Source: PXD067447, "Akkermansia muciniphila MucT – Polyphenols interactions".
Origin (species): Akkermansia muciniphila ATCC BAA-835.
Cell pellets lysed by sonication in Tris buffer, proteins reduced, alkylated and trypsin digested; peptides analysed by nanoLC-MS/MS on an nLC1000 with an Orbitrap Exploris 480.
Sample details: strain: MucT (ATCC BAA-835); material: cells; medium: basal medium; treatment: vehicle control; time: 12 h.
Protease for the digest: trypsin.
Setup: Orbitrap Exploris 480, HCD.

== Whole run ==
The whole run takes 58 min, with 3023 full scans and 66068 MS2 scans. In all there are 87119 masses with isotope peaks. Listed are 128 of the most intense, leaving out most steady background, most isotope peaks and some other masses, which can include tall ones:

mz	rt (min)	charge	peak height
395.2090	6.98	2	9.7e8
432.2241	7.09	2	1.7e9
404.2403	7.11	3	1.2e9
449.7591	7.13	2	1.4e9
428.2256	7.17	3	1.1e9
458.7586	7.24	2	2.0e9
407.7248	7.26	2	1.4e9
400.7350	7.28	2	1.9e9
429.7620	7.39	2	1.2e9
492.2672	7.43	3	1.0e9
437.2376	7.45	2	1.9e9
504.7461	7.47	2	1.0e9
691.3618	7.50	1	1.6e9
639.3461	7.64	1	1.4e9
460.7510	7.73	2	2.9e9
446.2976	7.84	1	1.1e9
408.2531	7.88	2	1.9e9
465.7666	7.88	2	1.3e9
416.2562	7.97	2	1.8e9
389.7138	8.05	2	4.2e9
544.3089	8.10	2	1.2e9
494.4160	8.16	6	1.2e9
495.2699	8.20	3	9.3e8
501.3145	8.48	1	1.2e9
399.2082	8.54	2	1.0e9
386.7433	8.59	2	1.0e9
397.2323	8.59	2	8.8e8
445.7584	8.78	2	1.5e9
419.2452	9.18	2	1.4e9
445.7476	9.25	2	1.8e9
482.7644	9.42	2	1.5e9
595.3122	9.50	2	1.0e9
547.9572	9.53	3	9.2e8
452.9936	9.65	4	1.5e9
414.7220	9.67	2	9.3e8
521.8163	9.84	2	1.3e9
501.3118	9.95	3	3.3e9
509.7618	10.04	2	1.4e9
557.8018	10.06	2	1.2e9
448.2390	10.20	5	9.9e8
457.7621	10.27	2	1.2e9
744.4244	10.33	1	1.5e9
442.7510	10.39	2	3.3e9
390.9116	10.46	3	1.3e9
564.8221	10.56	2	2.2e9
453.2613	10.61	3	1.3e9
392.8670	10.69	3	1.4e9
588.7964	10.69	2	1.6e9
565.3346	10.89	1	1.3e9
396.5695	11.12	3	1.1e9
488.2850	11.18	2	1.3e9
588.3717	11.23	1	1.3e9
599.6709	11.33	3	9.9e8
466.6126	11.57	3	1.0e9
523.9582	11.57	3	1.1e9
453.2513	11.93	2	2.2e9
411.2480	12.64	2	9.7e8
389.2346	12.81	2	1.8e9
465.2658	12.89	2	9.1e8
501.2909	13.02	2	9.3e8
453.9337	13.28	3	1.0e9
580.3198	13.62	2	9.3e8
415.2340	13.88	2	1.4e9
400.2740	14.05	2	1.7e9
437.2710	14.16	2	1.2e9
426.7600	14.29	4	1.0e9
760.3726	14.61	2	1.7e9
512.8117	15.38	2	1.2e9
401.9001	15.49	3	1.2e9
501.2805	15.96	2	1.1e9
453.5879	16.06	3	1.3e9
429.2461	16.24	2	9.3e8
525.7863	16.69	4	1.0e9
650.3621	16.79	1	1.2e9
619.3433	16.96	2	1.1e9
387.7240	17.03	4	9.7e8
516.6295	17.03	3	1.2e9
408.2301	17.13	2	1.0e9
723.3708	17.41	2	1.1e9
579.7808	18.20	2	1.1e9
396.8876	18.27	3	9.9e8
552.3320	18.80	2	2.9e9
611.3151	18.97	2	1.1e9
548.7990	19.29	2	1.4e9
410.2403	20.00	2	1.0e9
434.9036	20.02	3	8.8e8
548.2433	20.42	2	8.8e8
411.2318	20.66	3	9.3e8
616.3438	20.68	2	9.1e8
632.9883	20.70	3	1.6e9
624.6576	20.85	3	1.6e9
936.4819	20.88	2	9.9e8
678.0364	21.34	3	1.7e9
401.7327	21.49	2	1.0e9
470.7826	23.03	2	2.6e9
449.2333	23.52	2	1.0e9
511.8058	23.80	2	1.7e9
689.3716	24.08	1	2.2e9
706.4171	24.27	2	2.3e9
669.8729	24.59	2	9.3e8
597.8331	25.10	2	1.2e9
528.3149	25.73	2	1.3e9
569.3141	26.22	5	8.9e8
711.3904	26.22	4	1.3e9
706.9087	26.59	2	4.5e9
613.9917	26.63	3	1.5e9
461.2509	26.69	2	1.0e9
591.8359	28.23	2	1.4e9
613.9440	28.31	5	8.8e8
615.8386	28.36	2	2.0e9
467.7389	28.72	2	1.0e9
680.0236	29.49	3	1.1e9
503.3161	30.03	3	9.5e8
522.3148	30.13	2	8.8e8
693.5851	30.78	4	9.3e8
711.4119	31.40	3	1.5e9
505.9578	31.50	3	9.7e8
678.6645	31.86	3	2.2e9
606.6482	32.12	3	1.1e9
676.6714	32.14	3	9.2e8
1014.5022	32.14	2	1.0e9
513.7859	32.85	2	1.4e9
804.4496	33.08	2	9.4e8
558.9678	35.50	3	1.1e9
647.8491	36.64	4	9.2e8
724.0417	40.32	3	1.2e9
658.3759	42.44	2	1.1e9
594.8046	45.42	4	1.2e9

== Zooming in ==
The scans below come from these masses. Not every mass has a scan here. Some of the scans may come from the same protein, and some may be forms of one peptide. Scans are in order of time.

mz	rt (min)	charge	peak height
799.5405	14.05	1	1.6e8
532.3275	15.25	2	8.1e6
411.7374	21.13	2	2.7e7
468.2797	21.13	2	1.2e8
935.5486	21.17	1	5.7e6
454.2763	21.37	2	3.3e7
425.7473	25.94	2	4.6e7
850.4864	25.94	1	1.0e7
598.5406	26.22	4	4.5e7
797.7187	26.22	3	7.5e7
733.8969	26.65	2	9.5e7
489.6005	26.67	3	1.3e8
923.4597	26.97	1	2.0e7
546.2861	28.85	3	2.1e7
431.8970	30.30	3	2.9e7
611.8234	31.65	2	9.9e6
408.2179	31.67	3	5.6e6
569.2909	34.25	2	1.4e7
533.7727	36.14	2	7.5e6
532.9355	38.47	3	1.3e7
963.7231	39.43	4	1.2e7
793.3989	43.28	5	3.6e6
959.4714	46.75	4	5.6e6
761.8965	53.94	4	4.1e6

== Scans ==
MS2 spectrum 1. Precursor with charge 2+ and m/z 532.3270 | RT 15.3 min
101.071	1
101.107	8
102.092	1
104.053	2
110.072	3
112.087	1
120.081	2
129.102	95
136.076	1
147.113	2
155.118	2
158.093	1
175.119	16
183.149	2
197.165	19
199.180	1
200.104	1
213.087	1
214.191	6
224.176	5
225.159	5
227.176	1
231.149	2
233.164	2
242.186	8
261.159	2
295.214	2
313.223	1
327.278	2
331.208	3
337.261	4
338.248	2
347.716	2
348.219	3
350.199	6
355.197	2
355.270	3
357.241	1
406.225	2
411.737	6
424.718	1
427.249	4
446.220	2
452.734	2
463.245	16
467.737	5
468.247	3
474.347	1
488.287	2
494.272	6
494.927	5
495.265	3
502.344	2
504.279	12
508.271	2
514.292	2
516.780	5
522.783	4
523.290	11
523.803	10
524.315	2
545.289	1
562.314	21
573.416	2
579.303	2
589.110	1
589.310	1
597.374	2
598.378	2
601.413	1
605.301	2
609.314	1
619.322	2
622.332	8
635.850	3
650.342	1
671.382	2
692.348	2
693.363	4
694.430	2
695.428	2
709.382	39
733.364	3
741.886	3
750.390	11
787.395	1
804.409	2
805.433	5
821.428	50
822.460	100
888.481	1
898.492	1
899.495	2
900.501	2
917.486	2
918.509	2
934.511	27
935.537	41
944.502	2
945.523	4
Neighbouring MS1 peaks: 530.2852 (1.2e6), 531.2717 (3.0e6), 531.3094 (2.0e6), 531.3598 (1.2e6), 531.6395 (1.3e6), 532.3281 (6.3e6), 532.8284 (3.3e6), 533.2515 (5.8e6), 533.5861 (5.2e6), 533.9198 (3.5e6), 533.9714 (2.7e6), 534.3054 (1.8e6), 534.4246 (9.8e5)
Possible sequences:
1) KILFVGCKR, probability 0.99
From: Small ribosomal subunit protein uS2 (rpsB, B2UPX6)
Annotated peaks:
y1	175.12
y3	406.23
y4	463.25
y5	562.31
y6	709.38
y6 2+	355.20
y7	822.46
y7 2+	411.74
y8	935.54
b2	242.19
b3	355.27
b4	502.34
b5	601.41
y1-NH3	158.09
y4-NH3	446.22
y5-NH3	545.29
y6-NH3	692.35
y7-NH3	805.43
b2-H2O	224.18
b2-NH3	225.16
b3-H2O	337.26
b3-NH3	338.25
a1	101.11
a2	214.19
a3	327.28
a4	474.35
a5	573.42
internal IL-CO	199.18
internal IL	227.18
internal LF-CO	233.16
internal LF	261.16
Imm-R-NH3	112.09
Imm-F	120.08

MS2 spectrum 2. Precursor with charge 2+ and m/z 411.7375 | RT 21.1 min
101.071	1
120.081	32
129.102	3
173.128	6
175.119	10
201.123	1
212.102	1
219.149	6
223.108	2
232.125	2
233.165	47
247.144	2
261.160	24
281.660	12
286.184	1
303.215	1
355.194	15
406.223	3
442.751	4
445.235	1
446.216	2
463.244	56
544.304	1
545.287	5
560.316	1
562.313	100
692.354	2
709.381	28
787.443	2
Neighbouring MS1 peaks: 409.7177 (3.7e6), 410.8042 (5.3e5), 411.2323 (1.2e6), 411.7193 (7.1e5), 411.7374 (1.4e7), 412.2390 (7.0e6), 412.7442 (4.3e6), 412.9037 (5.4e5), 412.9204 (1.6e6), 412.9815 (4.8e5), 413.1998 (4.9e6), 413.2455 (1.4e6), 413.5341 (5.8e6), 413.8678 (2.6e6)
Against scan 1, the neutral mass is about 241.18 Da lighter. Recurring here: scan 1's y1, y3, y4, y5, y6 and y6 2+. Moved by the same mass: that scan's b4 to 261.16 (b2 here).
Possible sequences:
1) LFVGCKR, probability 0.99
From: Small ribosomal subunit protein uS2 (rpsB, B2UPX6)
Annotated peaks:
y1	175.12
y2	303.22
y3	406.22
y4	463.24
y4 2+	232.13
y5	562.31
y5 2+	281.66
y6	709.38
y6 2+	355.19
b2	261.16
y2-NH3	286.18
y4-H2O	445.24
y4-NH3	446.22
y5-NH3	545.29
y6-NH3	692.35
a2	233.17
internal FV-CO	219.15
internal FV	247.14
Imm-F	120.08

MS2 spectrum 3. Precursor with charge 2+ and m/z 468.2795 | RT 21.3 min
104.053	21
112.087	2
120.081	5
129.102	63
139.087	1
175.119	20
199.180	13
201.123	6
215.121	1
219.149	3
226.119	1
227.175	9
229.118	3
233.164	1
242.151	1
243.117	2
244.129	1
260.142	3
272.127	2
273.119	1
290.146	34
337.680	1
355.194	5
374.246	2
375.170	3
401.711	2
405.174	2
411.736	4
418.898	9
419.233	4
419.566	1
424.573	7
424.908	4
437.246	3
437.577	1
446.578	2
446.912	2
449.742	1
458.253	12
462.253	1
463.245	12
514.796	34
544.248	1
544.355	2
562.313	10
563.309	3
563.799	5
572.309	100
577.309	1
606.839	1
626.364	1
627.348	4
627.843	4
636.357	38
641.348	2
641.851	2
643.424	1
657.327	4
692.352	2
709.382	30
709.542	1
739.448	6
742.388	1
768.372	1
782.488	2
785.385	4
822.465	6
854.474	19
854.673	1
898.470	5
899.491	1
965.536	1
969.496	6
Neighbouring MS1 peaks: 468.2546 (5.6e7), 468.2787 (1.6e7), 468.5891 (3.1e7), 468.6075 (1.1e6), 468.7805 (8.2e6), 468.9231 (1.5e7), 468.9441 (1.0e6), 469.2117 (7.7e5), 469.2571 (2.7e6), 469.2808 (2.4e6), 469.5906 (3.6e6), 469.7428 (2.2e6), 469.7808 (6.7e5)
Compared with scan 2, this peptide measures about 113.08 Da heavier. The two peak together, so the shorter may have broken off the longer in the ion source. The peaks in common include scan 2's y1, y4, y5, y6 and y6 2+. Moved by the same mass: that scan's b2 to 374.25 (b3 here).
Possible sequences:
1) ILFVGCKR, probability 0.98
From: Small ribosomal subunit protein uS2 (rpsB, B2UPX6)
Annotated peaks:
y1	175.12
y4	463.25
y5	562.31
y6	709.38
y6 2+	355.19
y7	822.47
y7 2+	411.74
b2	227.18
b3	374.25
y6-NH3	692.35
a2	199.18
Imm-R-NH3	112.09
Imm-F	120.08

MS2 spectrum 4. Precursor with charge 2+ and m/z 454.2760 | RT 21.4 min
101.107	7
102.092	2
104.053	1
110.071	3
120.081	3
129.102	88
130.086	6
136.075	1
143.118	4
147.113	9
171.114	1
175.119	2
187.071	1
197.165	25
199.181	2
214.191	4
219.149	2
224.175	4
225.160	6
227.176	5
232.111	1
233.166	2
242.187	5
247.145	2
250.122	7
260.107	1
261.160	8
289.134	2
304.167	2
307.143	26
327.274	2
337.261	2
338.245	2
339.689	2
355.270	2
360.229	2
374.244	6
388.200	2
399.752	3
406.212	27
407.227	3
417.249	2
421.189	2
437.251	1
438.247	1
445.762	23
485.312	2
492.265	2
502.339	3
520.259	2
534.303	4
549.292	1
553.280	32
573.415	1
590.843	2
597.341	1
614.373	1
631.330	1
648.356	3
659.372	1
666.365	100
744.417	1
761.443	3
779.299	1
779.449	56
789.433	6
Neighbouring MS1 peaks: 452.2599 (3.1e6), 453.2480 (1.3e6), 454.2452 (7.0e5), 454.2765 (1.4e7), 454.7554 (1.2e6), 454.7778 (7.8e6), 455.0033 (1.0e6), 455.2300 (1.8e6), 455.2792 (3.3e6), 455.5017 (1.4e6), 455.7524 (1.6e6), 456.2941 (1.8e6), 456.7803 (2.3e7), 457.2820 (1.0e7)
Relative to scan 1, this peptide measures about 156.10 Da lighter. Recurring here: that scan's b2, b3 and b4. Shifted by that mass: scan 1's y3 to 250.12 (y2 here), y4 to 307.14 (y3 here), y5 to 406.21 (y4 here), y6 to 553.28 (y5 here), y7 to 666.37 (y6 here).
Possible sequences:
1) KILFVGCK, probability 0.99
From: Small ribosomal subunit protein uS2 (rpsB, B2UPX6)
Annotated peaks:
y1	147.11
y2	250.12
y3	307.14
y4	406.21
y5	553.28
y6	666.37
y7	779.45
b2	242.19
b3	355.27
b4	502.34
b7	761.44
y1-H2O	129.10
y1-NH3	130.09
y2-H2O	232.11
y3-H2O	289.13
y4-H2O	388.20
b2-H2O	224.18
b2-NH3	225.16
b3-H2O	337.26
b3-NH3	338.25
b4-NH3	485.31
b7-NH3	744.42
a1	101.11
a2	214.19
a3	327.27
precursor-NH3 2+	445.76
internal IL-CO	199.18
internal FV-CO	219.15
internal IL	227.18
internal LF-CO	233.17
internal FV	247.15
internal VGC	260.11
internal LF	261.16
internal FVG	304.17
internal LFV	360.23
internal ILF	374.24
internal LFVG	417.25
Imm-F	120.08

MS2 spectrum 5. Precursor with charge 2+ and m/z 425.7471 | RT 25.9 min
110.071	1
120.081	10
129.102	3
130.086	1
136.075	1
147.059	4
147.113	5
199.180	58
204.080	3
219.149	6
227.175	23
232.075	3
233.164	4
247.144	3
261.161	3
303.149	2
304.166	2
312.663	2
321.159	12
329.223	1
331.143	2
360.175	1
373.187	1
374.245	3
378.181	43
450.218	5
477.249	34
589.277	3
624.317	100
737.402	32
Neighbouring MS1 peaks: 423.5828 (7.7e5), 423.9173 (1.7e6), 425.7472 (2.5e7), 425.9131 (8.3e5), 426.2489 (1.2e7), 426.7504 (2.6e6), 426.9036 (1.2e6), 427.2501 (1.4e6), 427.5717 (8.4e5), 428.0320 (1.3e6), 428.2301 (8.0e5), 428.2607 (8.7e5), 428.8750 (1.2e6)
Against scan 3, the neutral mass is about 85.06 Da lighter. Recurring here: that scan's b2 and b3. Moved by the same mass, divided by the ion's charge: that scan's y4 to 378.18 (y3 here), y5 to 477.25 (y4 here), y6 to 624.32 (y5 here), y6 2+ to 312.66 (y5 2+ here), y7 to 737.40 (y6 here).
Possible sequences:
1) ILFVGC(+71.04)K, probability 0.90
From: Small ribosomal subunit protein uS2 (rpsB, B2UPX6)
Annotated peaks:
y1	147.11
y2	321.16
y3	378.18
y4	477.25
y5	624.32
y5 2+	312.66
y6	737.40
b2	227.18
b3	374.25
y1-H2O	129.10
y1-NH3	130.09
y2-H2O	303.15
a2	199.18
internal GC(+71.04)-CO	204.08
internal FV-CO	219.15
internal GC(+71.04)	232.08
internal LF-CO	233.16
internal FV	247.14
internal LF	261.16
internal FVG	304.17
internal VGC(+71.04)	331.14
Imm-F	120.08

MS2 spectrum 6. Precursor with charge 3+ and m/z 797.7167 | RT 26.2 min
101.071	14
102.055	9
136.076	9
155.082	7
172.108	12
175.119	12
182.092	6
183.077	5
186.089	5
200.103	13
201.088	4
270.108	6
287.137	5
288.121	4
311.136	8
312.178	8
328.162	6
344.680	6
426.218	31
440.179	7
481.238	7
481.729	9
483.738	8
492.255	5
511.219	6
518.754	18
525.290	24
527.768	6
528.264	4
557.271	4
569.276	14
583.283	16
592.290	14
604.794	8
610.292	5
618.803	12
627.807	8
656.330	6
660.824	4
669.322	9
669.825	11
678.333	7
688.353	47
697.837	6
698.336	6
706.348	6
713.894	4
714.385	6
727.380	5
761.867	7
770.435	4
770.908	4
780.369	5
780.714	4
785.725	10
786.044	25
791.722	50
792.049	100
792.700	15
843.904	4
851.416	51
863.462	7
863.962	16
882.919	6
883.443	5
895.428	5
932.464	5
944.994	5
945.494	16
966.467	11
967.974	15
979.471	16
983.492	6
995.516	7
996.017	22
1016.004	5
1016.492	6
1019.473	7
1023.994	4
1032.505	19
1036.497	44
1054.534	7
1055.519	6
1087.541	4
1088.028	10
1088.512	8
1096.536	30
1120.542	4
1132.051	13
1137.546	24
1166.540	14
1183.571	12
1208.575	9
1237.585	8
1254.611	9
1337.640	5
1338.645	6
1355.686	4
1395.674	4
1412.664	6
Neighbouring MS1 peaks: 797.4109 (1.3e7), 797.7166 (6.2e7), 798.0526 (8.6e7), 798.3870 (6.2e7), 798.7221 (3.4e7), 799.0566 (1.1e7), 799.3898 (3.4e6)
Possible sequences:
1) QAQEAVREAAEATGQYYVNHR, probability 0.90
From: Small ribosomal subunit protein uS2 (rpsB, B2UPX6)
Annotated peaks:
y1	175.12
y2	312.18
y3	426.22
y4	525.29
y5	688.35
y5 2+	344.68
y6	851.42
y7	979.47
y8	1036.50
y8 2+	518.75
y9	1137.55
y9 2+	569.28
y10	1208.58
y10 2+	604.79
y11	1337.64
y11 2+	669.32
y15 2+	882.92
y16 2+	932.46
y17 2+	967.97
y18 2+	1032.51
y19 2+	1096.54
y20 2+	1132.05
b2	200.10
b3	328.16
b9	983.49
b9 2+	492.26
b10	1054.53
b10 2+	527.77
b11	1183.57
b11 2+	592.29
b12	1254.61
b12 2+	627.81
b13 2+	678.33
b14	1412.66
y7-NH3 2+	481.73
y8-NH3	1019.47
y18-NH3 2+	1023.99
y19-NH3 2+	1088.03
b2-H2O	182.09
b2-NH3	183.08
b3-NH3	311.14
b4-NH3	440.18
b5-NH3	511.22
b6-NH3	610.29
b8-NH3	895.43
b9-NH3	966.47
b9-NH3 2+	483.74
b11-NH3	1166.54
b11-H2O 2+	583.28
b12-NH3	1237.59
b12-H2O 2+	618.80
b13-NH3	1338.65
b13-NH3 2+	669.83
b14-H2O 2+	697.84
b14-NH3 2+	698.34
b15-H2O 2+	761.87
a1	101.07
a2	172.11
precursor-H2O 3+	791.72
precursor-NH3 3+	792.05
internal GQ	186.09
internal EA	201.09
internal TGQ	287.14
Imm-E	102.06
Imm-Y	136.08

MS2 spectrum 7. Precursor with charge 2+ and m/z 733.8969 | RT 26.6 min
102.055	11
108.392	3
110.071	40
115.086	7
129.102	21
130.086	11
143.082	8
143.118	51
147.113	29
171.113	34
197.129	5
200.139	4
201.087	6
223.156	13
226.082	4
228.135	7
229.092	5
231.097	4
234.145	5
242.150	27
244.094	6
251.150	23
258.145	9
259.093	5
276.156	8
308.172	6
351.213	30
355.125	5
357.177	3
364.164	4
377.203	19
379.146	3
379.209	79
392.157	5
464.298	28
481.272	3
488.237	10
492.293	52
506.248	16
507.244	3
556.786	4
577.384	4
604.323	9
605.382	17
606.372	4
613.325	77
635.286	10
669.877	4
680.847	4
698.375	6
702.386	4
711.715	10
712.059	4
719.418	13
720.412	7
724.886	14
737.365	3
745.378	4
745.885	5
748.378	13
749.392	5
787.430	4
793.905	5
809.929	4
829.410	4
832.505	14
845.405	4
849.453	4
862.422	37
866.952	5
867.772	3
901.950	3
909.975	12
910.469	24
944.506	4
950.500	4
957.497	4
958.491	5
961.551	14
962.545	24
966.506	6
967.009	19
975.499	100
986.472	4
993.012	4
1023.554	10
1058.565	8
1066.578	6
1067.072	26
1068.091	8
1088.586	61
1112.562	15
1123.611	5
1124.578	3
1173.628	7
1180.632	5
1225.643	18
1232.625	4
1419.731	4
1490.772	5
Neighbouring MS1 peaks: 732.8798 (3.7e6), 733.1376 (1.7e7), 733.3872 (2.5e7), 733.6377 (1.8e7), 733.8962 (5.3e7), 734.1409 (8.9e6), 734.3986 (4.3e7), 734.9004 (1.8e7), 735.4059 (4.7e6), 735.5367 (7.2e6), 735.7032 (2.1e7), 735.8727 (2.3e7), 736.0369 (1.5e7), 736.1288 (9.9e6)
Possible sequences:
1) AGIHIINLEETEK, probability 0.99
From: Small ribosomal subunit protein uS2 (rpsB, B2UPX6)
Annotated peaks:
y1	147.11
y2	276.16
y3	377.20
y4	506.25
y5	635.29
y6	748.38
y7	862.42
y8	975.50
y9	1088.59
y10	1225.64
y10 2+	613.33
y12 2+	698.38
b3	242.15
b4	379.21
b5	492.29
b6	605.38
b7	719.42
b8	832.51
b9	961.55
b9 2+	481.27
y1-H2O	129.10
y1-NH3	130.09
y2-H2O	258.15
y4-H2O	488.24
y8-H2O	957.50
y10-H2O 2+	604.32
b7-NH3	702.39
b7-H2O 2+	351.21
b11-H2O	1173.63
a5	464.30
a6	577.38
precursor-H2O 2+	724.89
internal GI-CO	143.12
internal GI	171.11
internal IN-CO	200.14
internal IH-CO	223.16
internal IN	228.14
internal ET	231.10
internal IH	251.15
internal EE	259.09
internal GIH	308.17
internal NLE	357.18
Imm-E	102.06
Imm-H	110.07

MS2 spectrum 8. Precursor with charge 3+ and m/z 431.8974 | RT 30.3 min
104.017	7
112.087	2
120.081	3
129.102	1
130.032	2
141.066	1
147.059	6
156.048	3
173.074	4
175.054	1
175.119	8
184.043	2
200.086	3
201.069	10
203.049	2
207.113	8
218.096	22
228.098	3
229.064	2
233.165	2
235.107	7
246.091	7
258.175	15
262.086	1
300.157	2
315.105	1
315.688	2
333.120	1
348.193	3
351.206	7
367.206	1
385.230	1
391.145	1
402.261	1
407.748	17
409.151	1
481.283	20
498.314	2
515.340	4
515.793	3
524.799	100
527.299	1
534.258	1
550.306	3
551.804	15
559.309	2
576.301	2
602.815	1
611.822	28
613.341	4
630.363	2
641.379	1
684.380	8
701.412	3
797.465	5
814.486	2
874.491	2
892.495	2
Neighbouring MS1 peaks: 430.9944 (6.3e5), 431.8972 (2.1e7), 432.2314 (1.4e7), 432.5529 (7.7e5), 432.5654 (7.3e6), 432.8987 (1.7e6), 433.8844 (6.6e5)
Possible sequences:
1) AC(+71.04)SFLADLARR, probability 0.75
From: Small ribosomal subunit protein uS2 (rpsB, B2UPX6), if the peptide is right
Annotated peaks:
y1	175.12
y3	402.26
y4	515.34
y4 2+	258.18
y5	630.36
y5 2+	315.69
y6	701.41
y6 2+	351.21
y7	814.49
y7 2+	407.75
y8 2+	481.28
y9 2+	524.80
y10 2+	611.82
b2	246.09
b3	333.12
y3-NH3	385.23
y4-NH3	498.31
y5-NH3	613.34
y6-NH3	684.38
y7-NH3	797.47
y9-H2O 2+	515.79
y10-H2O 2+	602.82
a2	218.10
internal SF-CO	207.11
internal SF	235.11
internal C(+71.04)S	262.09
internal LAD	300.16
internal SFL	348.19
internal C(+71.04)SF-H2O	391.15
internal C(+71.04)SF	409.15
Imm-R-NH3	112.09
Imm-F	120.08

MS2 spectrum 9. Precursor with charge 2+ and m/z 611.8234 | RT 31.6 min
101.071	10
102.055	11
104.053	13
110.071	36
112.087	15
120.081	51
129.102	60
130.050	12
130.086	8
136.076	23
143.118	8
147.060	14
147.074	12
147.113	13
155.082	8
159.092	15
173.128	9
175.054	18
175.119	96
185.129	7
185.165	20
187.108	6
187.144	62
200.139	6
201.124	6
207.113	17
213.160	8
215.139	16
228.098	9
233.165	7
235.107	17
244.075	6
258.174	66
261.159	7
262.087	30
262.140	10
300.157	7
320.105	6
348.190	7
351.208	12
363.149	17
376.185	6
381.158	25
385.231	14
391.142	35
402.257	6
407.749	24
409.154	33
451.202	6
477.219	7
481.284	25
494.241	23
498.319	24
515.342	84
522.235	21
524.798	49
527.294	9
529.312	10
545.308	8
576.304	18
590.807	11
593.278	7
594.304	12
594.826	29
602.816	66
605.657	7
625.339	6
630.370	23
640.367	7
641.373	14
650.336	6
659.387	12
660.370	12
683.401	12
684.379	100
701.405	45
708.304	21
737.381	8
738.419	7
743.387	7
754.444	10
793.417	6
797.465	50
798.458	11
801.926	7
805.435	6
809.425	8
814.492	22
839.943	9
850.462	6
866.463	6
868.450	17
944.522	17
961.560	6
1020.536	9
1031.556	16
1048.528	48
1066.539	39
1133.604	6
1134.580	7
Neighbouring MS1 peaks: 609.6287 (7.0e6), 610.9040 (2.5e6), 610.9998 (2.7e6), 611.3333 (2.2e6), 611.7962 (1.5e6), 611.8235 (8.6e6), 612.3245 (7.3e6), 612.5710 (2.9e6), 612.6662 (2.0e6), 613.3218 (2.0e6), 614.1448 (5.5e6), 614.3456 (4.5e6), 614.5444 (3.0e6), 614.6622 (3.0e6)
Possible sequences:
1) ACSFLADLARR, probability 0.99
From: Small ribosomal subunit protein uS2 (rpsB, B2UPX6)
Annotated peaks:
y1	175.12
y3	402.26
y4	515.34
y5	630.37
y6	701.41
y6 2+	351.21
y7	814.49
y7 2+	407.75
y8	961.56
y8 2+	481.28
y9 2+	524.80
y10 2+	576.30
b2	175.05
b3	262.09
b4	409.15
b5	522.24
b6	593.28
b7	708.30
b10	1048.53
y3-NH3	385.23
y4-NH3	498.32
y6-H2O	683.40
y6-NH3	684.38
y7-NH3	797.47
y8-NH3	944.52
y9-NH3	1031.56
y10-H2O	1133.60
y10-NH3	1134.58
b3-H2O	244.08
b4-H2O	391.14
a2	147.06
a4	381.16
a5	494.24
a10	1020.54
precursor-H2O 2+	602.82
internal LA	185.13
internal SF-CO	207.11
internal FL-CO	233.17
internal SF	235.11
internal FL	261.16
internal LAD	300.16
internal SFL	348.19
internal CSFL	451.20
Imm-R-NH3	112.09
Imm-F	120.08

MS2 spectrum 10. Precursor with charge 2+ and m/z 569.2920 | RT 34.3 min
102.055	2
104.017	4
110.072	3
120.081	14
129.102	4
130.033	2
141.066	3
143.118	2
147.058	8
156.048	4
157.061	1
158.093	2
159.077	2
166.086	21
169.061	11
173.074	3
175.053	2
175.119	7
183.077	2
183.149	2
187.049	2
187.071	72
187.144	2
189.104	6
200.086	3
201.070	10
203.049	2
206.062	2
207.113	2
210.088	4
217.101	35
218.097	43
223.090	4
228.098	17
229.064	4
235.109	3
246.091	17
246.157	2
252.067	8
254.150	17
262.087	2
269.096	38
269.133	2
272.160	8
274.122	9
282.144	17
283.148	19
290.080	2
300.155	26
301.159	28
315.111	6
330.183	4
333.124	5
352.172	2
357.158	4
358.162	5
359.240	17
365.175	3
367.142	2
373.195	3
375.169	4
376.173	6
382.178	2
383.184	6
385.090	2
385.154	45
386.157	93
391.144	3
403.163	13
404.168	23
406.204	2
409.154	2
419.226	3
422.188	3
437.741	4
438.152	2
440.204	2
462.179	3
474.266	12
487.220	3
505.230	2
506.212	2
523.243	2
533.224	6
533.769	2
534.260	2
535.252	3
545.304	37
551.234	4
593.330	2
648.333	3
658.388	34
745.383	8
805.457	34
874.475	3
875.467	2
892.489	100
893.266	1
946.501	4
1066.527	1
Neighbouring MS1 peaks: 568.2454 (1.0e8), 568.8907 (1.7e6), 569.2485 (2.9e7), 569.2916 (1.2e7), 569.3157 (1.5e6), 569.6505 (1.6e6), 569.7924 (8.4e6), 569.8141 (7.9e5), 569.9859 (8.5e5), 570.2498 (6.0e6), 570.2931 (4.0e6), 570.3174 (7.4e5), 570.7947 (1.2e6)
Against scan 9, the neutral mass is about 85.06 Da lighter. Recurring here: that scan's y1. Moved by the same mass, divided by the ion's charge: scan 9's y5 to 545.30, y10 2+ to 533.77 (y9 2+ here).
Possible sequences:
1) AC(+71.04)SFLADLAR, probability 0.90
From: Small ribosomal subunit protein uS2 (rpsB, B2UPX6)
Annotated peaks:
y1	175.12
y2	246.16
y3	359.24
y4	474.27
y5	545.30
y6	658.39
y7	805.46
y8	892.49
y9	1066.53
y9 2+	533.77
b2	246.09
b3	333.12
y1-NH3	158.09
y8-H2O	874.48
y8-NH3	875.47
y8-H2O 2+	437.74
b3-H2O	315.11
b4-H2O	462.18
a2	218.10
internal LAD	300.16
internal C(+71.04)SF-H2O	391.14
internal C(+71.04)SF	409.15
internal SFLA	419.23
Imm-F	120.08

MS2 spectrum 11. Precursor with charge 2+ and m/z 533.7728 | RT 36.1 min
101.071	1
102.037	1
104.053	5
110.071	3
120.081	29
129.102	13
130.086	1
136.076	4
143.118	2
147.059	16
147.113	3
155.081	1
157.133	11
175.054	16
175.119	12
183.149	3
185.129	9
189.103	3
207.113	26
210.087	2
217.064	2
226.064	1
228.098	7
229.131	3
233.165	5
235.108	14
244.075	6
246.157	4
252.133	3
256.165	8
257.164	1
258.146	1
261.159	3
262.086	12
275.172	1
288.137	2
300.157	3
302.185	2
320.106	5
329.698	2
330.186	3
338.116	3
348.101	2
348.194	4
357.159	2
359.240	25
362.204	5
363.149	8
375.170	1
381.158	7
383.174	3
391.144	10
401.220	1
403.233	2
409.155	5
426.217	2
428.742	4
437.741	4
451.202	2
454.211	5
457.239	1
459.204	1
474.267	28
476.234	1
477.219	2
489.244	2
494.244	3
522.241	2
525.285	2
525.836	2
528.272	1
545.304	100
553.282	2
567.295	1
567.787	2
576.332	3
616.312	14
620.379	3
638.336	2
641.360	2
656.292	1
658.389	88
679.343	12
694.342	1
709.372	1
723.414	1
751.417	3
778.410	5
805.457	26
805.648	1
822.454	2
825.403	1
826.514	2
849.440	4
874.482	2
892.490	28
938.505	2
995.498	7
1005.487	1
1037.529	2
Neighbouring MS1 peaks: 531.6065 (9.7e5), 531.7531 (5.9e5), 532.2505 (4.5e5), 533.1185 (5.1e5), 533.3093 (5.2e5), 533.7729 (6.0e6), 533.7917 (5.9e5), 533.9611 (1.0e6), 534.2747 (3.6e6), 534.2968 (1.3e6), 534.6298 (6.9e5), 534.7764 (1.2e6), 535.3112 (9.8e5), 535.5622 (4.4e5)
Against scan 10, the neutral mass is about 71.04 Da lighter. The peaks in common include scan 10's y1, y2, y3, y4, y5, y6, y7 and y8. Moved by the same mass: scan 10's b2 to 175.05, b3 to 262.09, y9 to 995.50.
Possible sequences:
1) ACSFLADLAR, probability 0.99
From: Small ribosomal subunit protein uS2 (rpsB, B2UPX6)
Annotated peaks:
y1	175.12
y2	246.16
y3	359.24
y4	474.27
y5	545.30
y6	658.39
y6 2+	329.70
y7	805.46
y7 2+	403.23
y8	892.49
y9	995.50
b2	175.05
b3	262.09
b4	409.16
b5	522.24
y2-NH3	229.13
y4-NH3	457.24
y6-NH3	641.36
y8-H2O	874.48
y8-H2O 2+	437.74
y9-H2O 2+	489.24
b3-H2O	244.08
b4-H2O	391.14
a2	147.06
a4	381.16
a5	494.24
internal SF-CO	207.11
internal FL-CO	233.17
internal SF	235.11
internal FL	261.16
internal LAD	300.16
internal CSF-H2O	320.11
internal CSF	338.12
internal SFL	348.19
internal CSFL	451.20
Imm-F	120.08
Probably co-isolated: ALALPPGMAVCTLSQK [z=3] - y1 147.11, b2 185.13, b3 256.17, y2 275.17, y3 362.20, y5 576.33, b7 620.38, y6 679.34, b8 751.42, y7 778.41, b9 822.45

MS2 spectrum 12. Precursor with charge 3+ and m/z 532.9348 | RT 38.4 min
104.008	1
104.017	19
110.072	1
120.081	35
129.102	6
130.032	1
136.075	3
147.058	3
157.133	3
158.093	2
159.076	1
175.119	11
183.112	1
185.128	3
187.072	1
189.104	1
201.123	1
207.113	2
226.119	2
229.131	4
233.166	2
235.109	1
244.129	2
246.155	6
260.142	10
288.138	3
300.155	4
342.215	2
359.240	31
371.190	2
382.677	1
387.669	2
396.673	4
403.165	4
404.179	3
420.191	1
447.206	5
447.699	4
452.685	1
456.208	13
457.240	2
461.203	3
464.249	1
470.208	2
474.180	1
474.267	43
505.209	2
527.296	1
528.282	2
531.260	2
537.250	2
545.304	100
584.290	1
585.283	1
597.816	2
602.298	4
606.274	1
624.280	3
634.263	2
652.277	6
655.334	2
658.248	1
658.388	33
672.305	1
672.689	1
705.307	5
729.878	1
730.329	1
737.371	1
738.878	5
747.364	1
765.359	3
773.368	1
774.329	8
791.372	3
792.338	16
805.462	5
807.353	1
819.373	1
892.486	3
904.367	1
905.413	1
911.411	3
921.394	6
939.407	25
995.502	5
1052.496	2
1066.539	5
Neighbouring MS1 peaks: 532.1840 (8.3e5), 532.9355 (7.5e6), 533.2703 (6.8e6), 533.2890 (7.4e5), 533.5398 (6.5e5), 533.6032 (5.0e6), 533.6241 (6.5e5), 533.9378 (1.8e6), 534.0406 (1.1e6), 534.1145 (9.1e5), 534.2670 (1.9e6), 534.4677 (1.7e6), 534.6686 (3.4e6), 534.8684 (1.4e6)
Against scan 10, the neutral mass is about 459.21 Da heavier. Recurring here: that scan's y1, y2, y3, y4, y5, y6, y7 and y8. Shifted by that mass: scan 10's b2 to 705.31 (b6 here), b3 to 792.34 (b7 here).
Possible sequences:
1) C(+71.04)LDKACSFLADLAR, probability 0.70
From: Small ribosomal subunit protein uS2 (rpsB, B2UPX6), if the peptide is right
Annotated peaks:
y1	175.12
y2	246.16
y3	359.24
y4	474.27
y5	545.30
y6	658.39
y7	805.46
y8	892.49
y9	995.50
y10	1066.54
y11 2+	597.82
y12 2+	655.33
b2	288.14
b3	403.17
b4	531.26
b5	602.30
b6	705.31
b7	792.34
b7 2+	396.67
b8	939.41
b8 2+	470.21
b9	1052.50
y1-NH3	158.09
y2-NH3	229.13
y3-NH3	342.22
y4-NH3	457.24
y5-H2O	527.30
y5-NH3	528.28
b5-H2O	584.29
b7-H2O	774.33
b7-H2O 2+	387.67
b8-H2O	921.39
b8-H2O 2+	461.20
a1	147.06
a2	260.14
a8	911.41
internal LA-CO	157.13
internal AD-CO	159.08
internal LA	185.13
internal AD	187.07
internal SF-CO	207.11
internal SF	235.11
internal DK	244.13
internal LAD	300.16
internal ADLA	371.19
Imm-F	120.08

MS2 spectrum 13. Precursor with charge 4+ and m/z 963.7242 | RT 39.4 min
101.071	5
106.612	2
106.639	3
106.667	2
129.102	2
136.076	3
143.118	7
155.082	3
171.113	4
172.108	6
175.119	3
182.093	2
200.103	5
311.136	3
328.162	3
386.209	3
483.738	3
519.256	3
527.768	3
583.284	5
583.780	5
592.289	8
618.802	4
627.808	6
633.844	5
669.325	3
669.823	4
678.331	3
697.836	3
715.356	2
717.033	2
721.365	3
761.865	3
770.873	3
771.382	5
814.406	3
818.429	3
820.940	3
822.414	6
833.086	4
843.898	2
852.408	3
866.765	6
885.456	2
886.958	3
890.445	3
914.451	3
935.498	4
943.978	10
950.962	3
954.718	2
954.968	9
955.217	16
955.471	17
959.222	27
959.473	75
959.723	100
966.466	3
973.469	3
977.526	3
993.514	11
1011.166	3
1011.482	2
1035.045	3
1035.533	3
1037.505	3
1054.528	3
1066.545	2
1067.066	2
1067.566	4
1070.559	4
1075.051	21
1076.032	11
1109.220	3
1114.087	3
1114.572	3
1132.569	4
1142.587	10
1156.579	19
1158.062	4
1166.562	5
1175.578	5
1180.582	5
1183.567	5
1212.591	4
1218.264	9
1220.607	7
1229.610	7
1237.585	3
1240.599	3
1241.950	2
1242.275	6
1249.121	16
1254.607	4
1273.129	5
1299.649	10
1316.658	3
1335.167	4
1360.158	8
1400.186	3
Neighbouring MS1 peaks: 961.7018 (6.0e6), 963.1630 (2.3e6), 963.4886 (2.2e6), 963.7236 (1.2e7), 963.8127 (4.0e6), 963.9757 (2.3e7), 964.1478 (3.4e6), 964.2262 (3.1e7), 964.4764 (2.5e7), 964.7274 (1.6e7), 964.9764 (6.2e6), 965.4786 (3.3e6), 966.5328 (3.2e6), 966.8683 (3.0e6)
Relative to scan 6, the neutral mass is about 1460.74 Da heavier. Shared peaks include scan 6's b10, b10 2+, b11, b11 2+, b12, b12 2+, b13 2+ and y1. Shifted by that mass, divided by the ion's charge: that scan's y5 2+ to 1075.05 (y18 2+ here), y8 2+ to 1249.12 (y21 2+ here), y9 2+ to 1299.65 (y22 2+ here), y10 2+ to 1335.17 (y23 2+ here).
Possible sequences:
1) QAQEAVREAAEATGQYYVNHRWLGGMLTNMSTIR, probability 0.99
From: Small ribosomal subunit protein uS2 (rpsB, B2UPX6)
Annotated peaks:
y1	175.12
y6	721.37
y7	822.41
y8	935.50
y9	1066.55
y11	1180.58
y14 2+	818.43
y15 2+	886.96
y16 2+	943.98
y17 2+	993.51
y18 2+	1075.05
y18 3+	717.03
y19 2+	1156.58
y19 3+	771.38
y20 2+	1220.61
y21 2+	1249.12
y21 3+	833.09
y22 2+	1299.65
y22 3+	866.77
y23 2+	1335.17
y23 3+	890.45
y30 3+	1132.57
y31 3+	1175.58
y32 3+	1218.26
y33 3+	1241.95
b2	200.10
b3	328.16
b10	1054.53
b10 2+	527.77
b11	1183.57
b11 2+	592.29
b12	1254.61
b12 2+	627.81
b13 2+	678.33
b15 2+	770.87
b16 2+	852.41
y21-NH3 2+	1240.60
b2-H2O	182.09
b3-NH3	311.14
b9-NH3	966.47
b9-NH3 2+	483.74
b10-NH3	1037.51
b10-NH3 2+	519.26
b11-H2O 2+	583.28
b11-NH3 2+	583.78
b12-NH3	1237.59
b12-H2O 2+	618.80
b13-H2O 2+	669.33
b13-NH3 2+	669.82
b14-H2O 2+	697.84
b15-H2O 2+	761.87
b16-NH3 2+	843.90
a1	101.07
a2	172.11
precursor-H2O 4+	959.22
precursor-NH3 4+	959.47
internal AV-CO	143.12
internal AV	171.11
Imm-Y	136.08
precursor-NH3 4+ isotope	959.72
y33 3+ isotope	1242.28

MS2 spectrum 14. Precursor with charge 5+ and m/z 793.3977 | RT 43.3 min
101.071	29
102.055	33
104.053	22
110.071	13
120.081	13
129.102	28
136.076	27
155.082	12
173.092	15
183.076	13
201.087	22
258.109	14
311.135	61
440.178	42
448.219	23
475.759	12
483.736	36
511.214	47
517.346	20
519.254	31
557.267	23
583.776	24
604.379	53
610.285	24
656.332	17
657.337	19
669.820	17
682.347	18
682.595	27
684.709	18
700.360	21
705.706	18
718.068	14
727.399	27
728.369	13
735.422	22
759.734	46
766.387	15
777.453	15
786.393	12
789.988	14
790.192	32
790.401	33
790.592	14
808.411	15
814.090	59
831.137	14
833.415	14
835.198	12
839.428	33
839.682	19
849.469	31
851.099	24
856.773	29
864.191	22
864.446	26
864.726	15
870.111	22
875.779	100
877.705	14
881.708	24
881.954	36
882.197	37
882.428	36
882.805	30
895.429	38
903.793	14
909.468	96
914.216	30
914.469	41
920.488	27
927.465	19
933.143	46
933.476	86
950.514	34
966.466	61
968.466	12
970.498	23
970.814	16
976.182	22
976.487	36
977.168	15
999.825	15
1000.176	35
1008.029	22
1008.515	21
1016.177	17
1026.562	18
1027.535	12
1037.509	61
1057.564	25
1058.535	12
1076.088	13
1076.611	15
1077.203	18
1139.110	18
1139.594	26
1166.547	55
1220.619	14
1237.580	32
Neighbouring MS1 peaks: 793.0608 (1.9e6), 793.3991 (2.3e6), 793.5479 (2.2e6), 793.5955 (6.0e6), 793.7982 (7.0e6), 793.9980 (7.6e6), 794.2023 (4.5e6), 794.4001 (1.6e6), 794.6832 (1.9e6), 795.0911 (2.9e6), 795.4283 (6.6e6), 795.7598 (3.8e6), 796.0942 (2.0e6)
Possible sequences:
1) (-17.03)-QAQEAVREAAEATGQYYVNHRWLGGMLTNMSTIRK, probability 0.99
From: Small ribosomal subunit protein uS2 (rpsB, B2UPX6)
Annotated peaks:
y4	517.35
y5	604.38
y6	735.42
y7	849.47
y8	950.51
y8 2+	475.76
y17 2+	1008.03
y18 2+	1057.56
y19 3+	759.73
y20 2+	1220.62
y20 3+	814.09
y21 3+	856.77
y22 3+	875.78
y23 3+	909.47
y24 3+	933.14
y26 3+	999.83
b2	183.08
b3	311.14
b4	440.18
b5	511.21
b6	610.29
b7	766.39
b8	895.43
b8 2+	448.22
b9	966.47
b9 2+	483.74
b10	1037.51
b10 2+	519.25
b11	1166.55
b11 2+	583.78
b12	1237.58
b13 2+	669.82
y1-H2O	129.10
y8-NH3	933.48
a2	155.08
precursor-NH3 5+	789.99
internal AT	173.09
internal EA	201.09
internal QE	258.11
Imm-Q	101.07
Imm-E	102.06
Imm-M	104.05
Imm-H	110.07
Imm-Y	136.08
precursor-NH3 5+ isotope	790.19

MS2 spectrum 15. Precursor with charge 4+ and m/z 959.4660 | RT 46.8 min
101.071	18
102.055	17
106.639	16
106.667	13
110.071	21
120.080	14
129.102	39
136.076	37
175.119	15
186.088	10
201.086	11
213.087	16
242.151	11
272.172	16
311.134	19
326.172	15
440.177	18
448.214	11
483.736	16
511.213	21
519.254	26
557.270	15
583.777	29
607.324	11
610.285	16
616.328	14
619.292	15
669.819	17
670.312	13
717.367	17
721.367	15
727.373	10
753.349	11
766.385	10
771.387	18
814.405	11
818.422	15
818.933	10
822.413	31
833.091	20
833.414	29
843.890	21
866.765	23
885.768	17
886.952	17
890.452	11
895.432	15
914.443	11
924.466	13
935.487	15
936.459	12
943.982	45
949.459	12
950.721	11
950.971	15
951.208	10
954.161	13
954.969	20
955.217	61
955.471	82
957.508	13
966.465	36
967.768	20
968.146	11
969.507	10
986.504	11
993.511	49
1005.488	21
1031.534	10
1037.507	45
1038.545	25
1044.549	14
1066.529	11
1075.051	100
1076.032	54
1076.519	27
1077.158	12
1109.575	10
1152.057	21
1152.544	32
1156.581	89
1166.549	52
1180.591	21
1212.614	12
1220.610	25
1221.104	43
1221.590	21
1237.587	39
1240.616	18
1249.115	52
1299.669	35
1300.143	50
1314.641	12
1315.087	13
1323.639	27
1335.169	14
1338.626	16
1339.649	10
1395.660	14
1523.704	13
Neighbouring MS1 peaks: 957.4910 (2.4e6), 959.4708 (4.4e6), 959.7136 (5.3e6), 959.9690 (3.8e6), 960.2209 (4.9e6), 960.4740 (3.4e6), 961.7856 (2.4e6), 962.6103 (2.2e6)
Relative to scan 13, the neutral mass is about 17.03 Da lighter. The peaks in common include that scan's y19 2+, y19 3+, y20 2+, y21 2+, y21 3+, y22 3+, y23 2+ and y23 3+. Shifted by that mass, divided by the ion's charge: scan 13's b3 to 311.13, b10 to 1037.51, b10 2+ to 519.25, b11 to 1166.55, b11 2+ to 583.78.
Possible sequences:
1) (-17.03)-QAQEAVREAAEATGQYYVNHRWLGGMLTNMSTIR, probability 0.99
From: Small ribosomal subunit protein uS2 (rpsB, B2UPX6)
Annotated peaks:
y1	175.12
y5	607.32
y6	721.37
y7	822.41
y8	935.49
y9	1066.53
y11	1180.59
y14 2+	818.42
y15 2+	886.95
y16 2+	943.98
y17 2+	993.51
y18 2+	1075.05
y19 2+	1156.58
y19 3+	771.39
y20 2+	1220.61
y21 2+	1249.12
y21 3+	833.09
y22 3+	866.77
y23 2+	1335.17
y23 3+	890.45
b3	311.13
b4	440.18
b5	511.21
b6	610.29
b7	766.39
b8	895.43
b8 2+	448.21
b9	966.47
b9 2+	483.74
b10	1037.51
b10 2+	519.25
b11	1166.55
b11 2+	583.78
b12	1237.59
b12 2+	619.29
b13	1338.63
b13 2+	669.82
b14	1395.66
b15	1523.70
b16 2+	843.89
b23 3+	885.77
y21-NH3 2+	1240.62
b15-H2O 2+	753.35
precursor-H2O 4+	954.97
precursor-NH3 4+	955.22
internal GQ	186.09
internal EA	201.09
Imm-Q	101.07
Imm-E	102.06
Imm-H	110.07
Imm-Y	136.08
precursor-NH3 4+ isotope	955.47
y20 2+ isotope	1221.10

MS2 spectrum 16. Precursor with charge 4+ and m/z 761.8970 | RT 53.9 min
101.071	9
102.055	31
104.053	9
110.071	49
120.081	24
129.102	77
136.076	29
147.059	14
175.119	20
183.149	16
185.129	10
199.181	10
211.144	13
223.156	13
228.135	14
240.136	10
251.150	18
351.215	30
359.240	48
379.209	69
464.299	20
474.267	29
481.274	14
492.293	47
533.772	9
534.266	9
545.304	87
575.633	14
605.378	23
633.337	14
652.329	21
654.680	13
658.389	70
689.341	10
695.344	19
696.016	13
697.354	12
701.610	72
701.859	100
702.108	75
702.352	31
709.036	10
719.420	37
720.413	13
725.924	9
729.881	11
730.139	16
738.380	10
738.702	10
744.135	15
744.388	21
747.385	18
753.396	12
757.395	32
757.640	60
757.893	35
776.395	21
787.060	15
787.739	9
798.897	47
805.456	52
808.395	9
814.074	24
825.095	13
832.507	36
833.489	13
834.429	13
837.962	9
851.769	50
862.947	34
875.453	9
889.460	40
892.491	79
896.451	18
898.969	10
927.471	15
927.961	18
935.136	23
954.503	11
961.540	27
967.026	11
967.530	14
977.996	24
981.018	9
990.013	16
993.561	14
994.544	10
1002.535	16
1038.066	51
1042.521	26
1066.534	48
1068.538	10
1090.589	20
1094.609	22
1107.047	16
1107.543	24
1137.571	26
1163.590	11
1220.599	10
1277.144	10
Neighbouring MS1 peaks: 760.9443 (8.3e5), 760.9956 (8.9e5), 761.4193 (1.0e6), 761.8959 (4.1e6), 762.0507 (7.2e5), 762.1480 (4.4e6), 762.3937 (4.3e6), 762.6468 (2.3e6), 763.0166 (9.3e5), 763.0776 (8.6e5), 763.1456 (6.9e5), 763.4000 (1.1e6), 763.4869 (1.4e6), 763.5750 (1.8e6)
Compared with scan 10, this peptide measures about 1906.99 Da heavier. The peaks in common include that scan's y3, y4, y5, y6, y7, y8, y9 and y9 2+.
Possible sequences:
1) AGIHIINLEETEKCLDKAC(+71.04)SFLADLAR, probability 0.90
From: Small ribosomal subunit protein uS2 (rpsB, B2UPX6)
Annotated peaks:
y1	175.12
y3	359.24
y4	474.27
y5	545.30
y6	658.39
y7	805.46
y8	892.49
y9	1066.53
y9 2+	533.77
y10	1137.57
y11 2+	633.34
y13 2+	747.39
y14 2+	798.90
y15 2+	862.95
y15 3+	575.63
y16 2+	927.47
y17 2+	978.00
y17 3+	652.33
y18 2+	1042.52
y18 3+	695.34
y21 2+	1220.60
y21 3+	814.07
y22 2+	1277.14
y22 3+	851.77
y23 3+	889.46
y24 3+	935.14
y24 4+	701.61
y25 4+	729.88
y26 4+	744.14
b4	379.21
b5	492.29
b6	605.38
b7	719.42
b8	832.51
b9	961.54
b9 2+	481.27
b10	1090.59
b14 2+	776.40
b17 2+	954.50
b18 2+	990.01
y8-NH3	875.45
y13-H2O 2+	738.38
b18-H2O 2+	981.02
b19-NH3 2+	1068.54
a2	101.07
a4	351.22
a5	464.30
precursor-H2O 4+	757.40
precursor-NH3 4+	757.64
internal LA	185.13
internal IH-CO	223.16
internal IN	228.14
internal IH	251.15
Imm-E	102.06
Imm-H	110.07
Imm-F	120.08
y24 4+ isotope	701.86
y24 4+ 2nd isotope	702.11
y26 4+ isotope	744.39
precursor-NH3 4+ isotope	757.89

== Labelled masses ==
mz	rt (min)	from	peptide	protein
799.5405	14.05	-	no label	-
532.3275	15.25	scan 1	KILFVGCKR	rpsB
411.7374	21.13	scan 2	LFVGCKR	rpsB
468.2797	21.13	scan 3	ILFVGCKR	rpsB
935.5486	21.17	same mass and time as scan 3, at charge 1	ILFVGCKR	rpsB
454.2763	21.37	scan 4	KILFVGCK	rpsB
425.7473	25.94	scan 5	ILFVGC(+71.04)K	rpsB
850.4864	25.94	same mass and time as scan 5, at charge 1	ILFVGC(+71.04)K	rpsB
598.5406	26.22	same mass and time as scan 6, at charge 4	QAQEAVREAAEATGQYYVNHR	rpsB
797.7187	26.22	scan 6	QAQEAVREAAEATGQYYVNHR	rpsB
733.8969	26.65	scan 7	AGIHIINLEETEK	rpsB
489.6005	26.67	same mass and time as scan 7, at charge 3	AGIHIINLEETEK	rpsB
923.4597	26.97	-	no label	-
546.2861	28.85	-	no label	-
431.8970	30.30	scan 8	AC(+71.04)SFLADLARR (uncertain)	rpsB, if the peptide is right
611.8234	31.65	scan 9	ACSFLADLARR	rpsB
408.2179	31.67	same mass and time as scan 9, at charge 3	ACSFLADLARR	rpsB
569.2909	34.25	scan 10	AC(+71.04)SFLADLAR	rpsB
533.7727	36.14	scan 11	ACSFLADLAR	rpsB
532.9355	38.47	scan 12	C(+71.04)LDKACSFLADLAR (uncertain)	rpsB, if the peptide is right
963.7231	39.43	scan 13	QAQEAVREAAEATGQYYVNHRWLGGMLTNMSTIR	rpsB
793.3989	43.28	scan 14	(-17.03)-QAQEAVREAAEATGQYYVNHRWLGGMLTNMSTIRK	rpsB
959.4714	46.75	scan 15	(-17.03)-QAQEAVREAAEATGQYYVNHRWLGGMLTNMSTIR	rpsB
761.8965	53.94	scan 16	AGIHIINLEETEKCLDKAC(+71.04)SFLADLAR	rpsB

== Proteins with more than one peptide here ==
- Scans 1, 2, 3, 4, 5, 6, 7, 9, 10, 11, 13, 14, 15 and 16: 12 peptides of Small ribosomal subunit protein uS2 (rpsB, B2UPX6). These scans cover residues 36-63 and 66-109 of its 231 residues. Scans 8 and 12 may belong here too.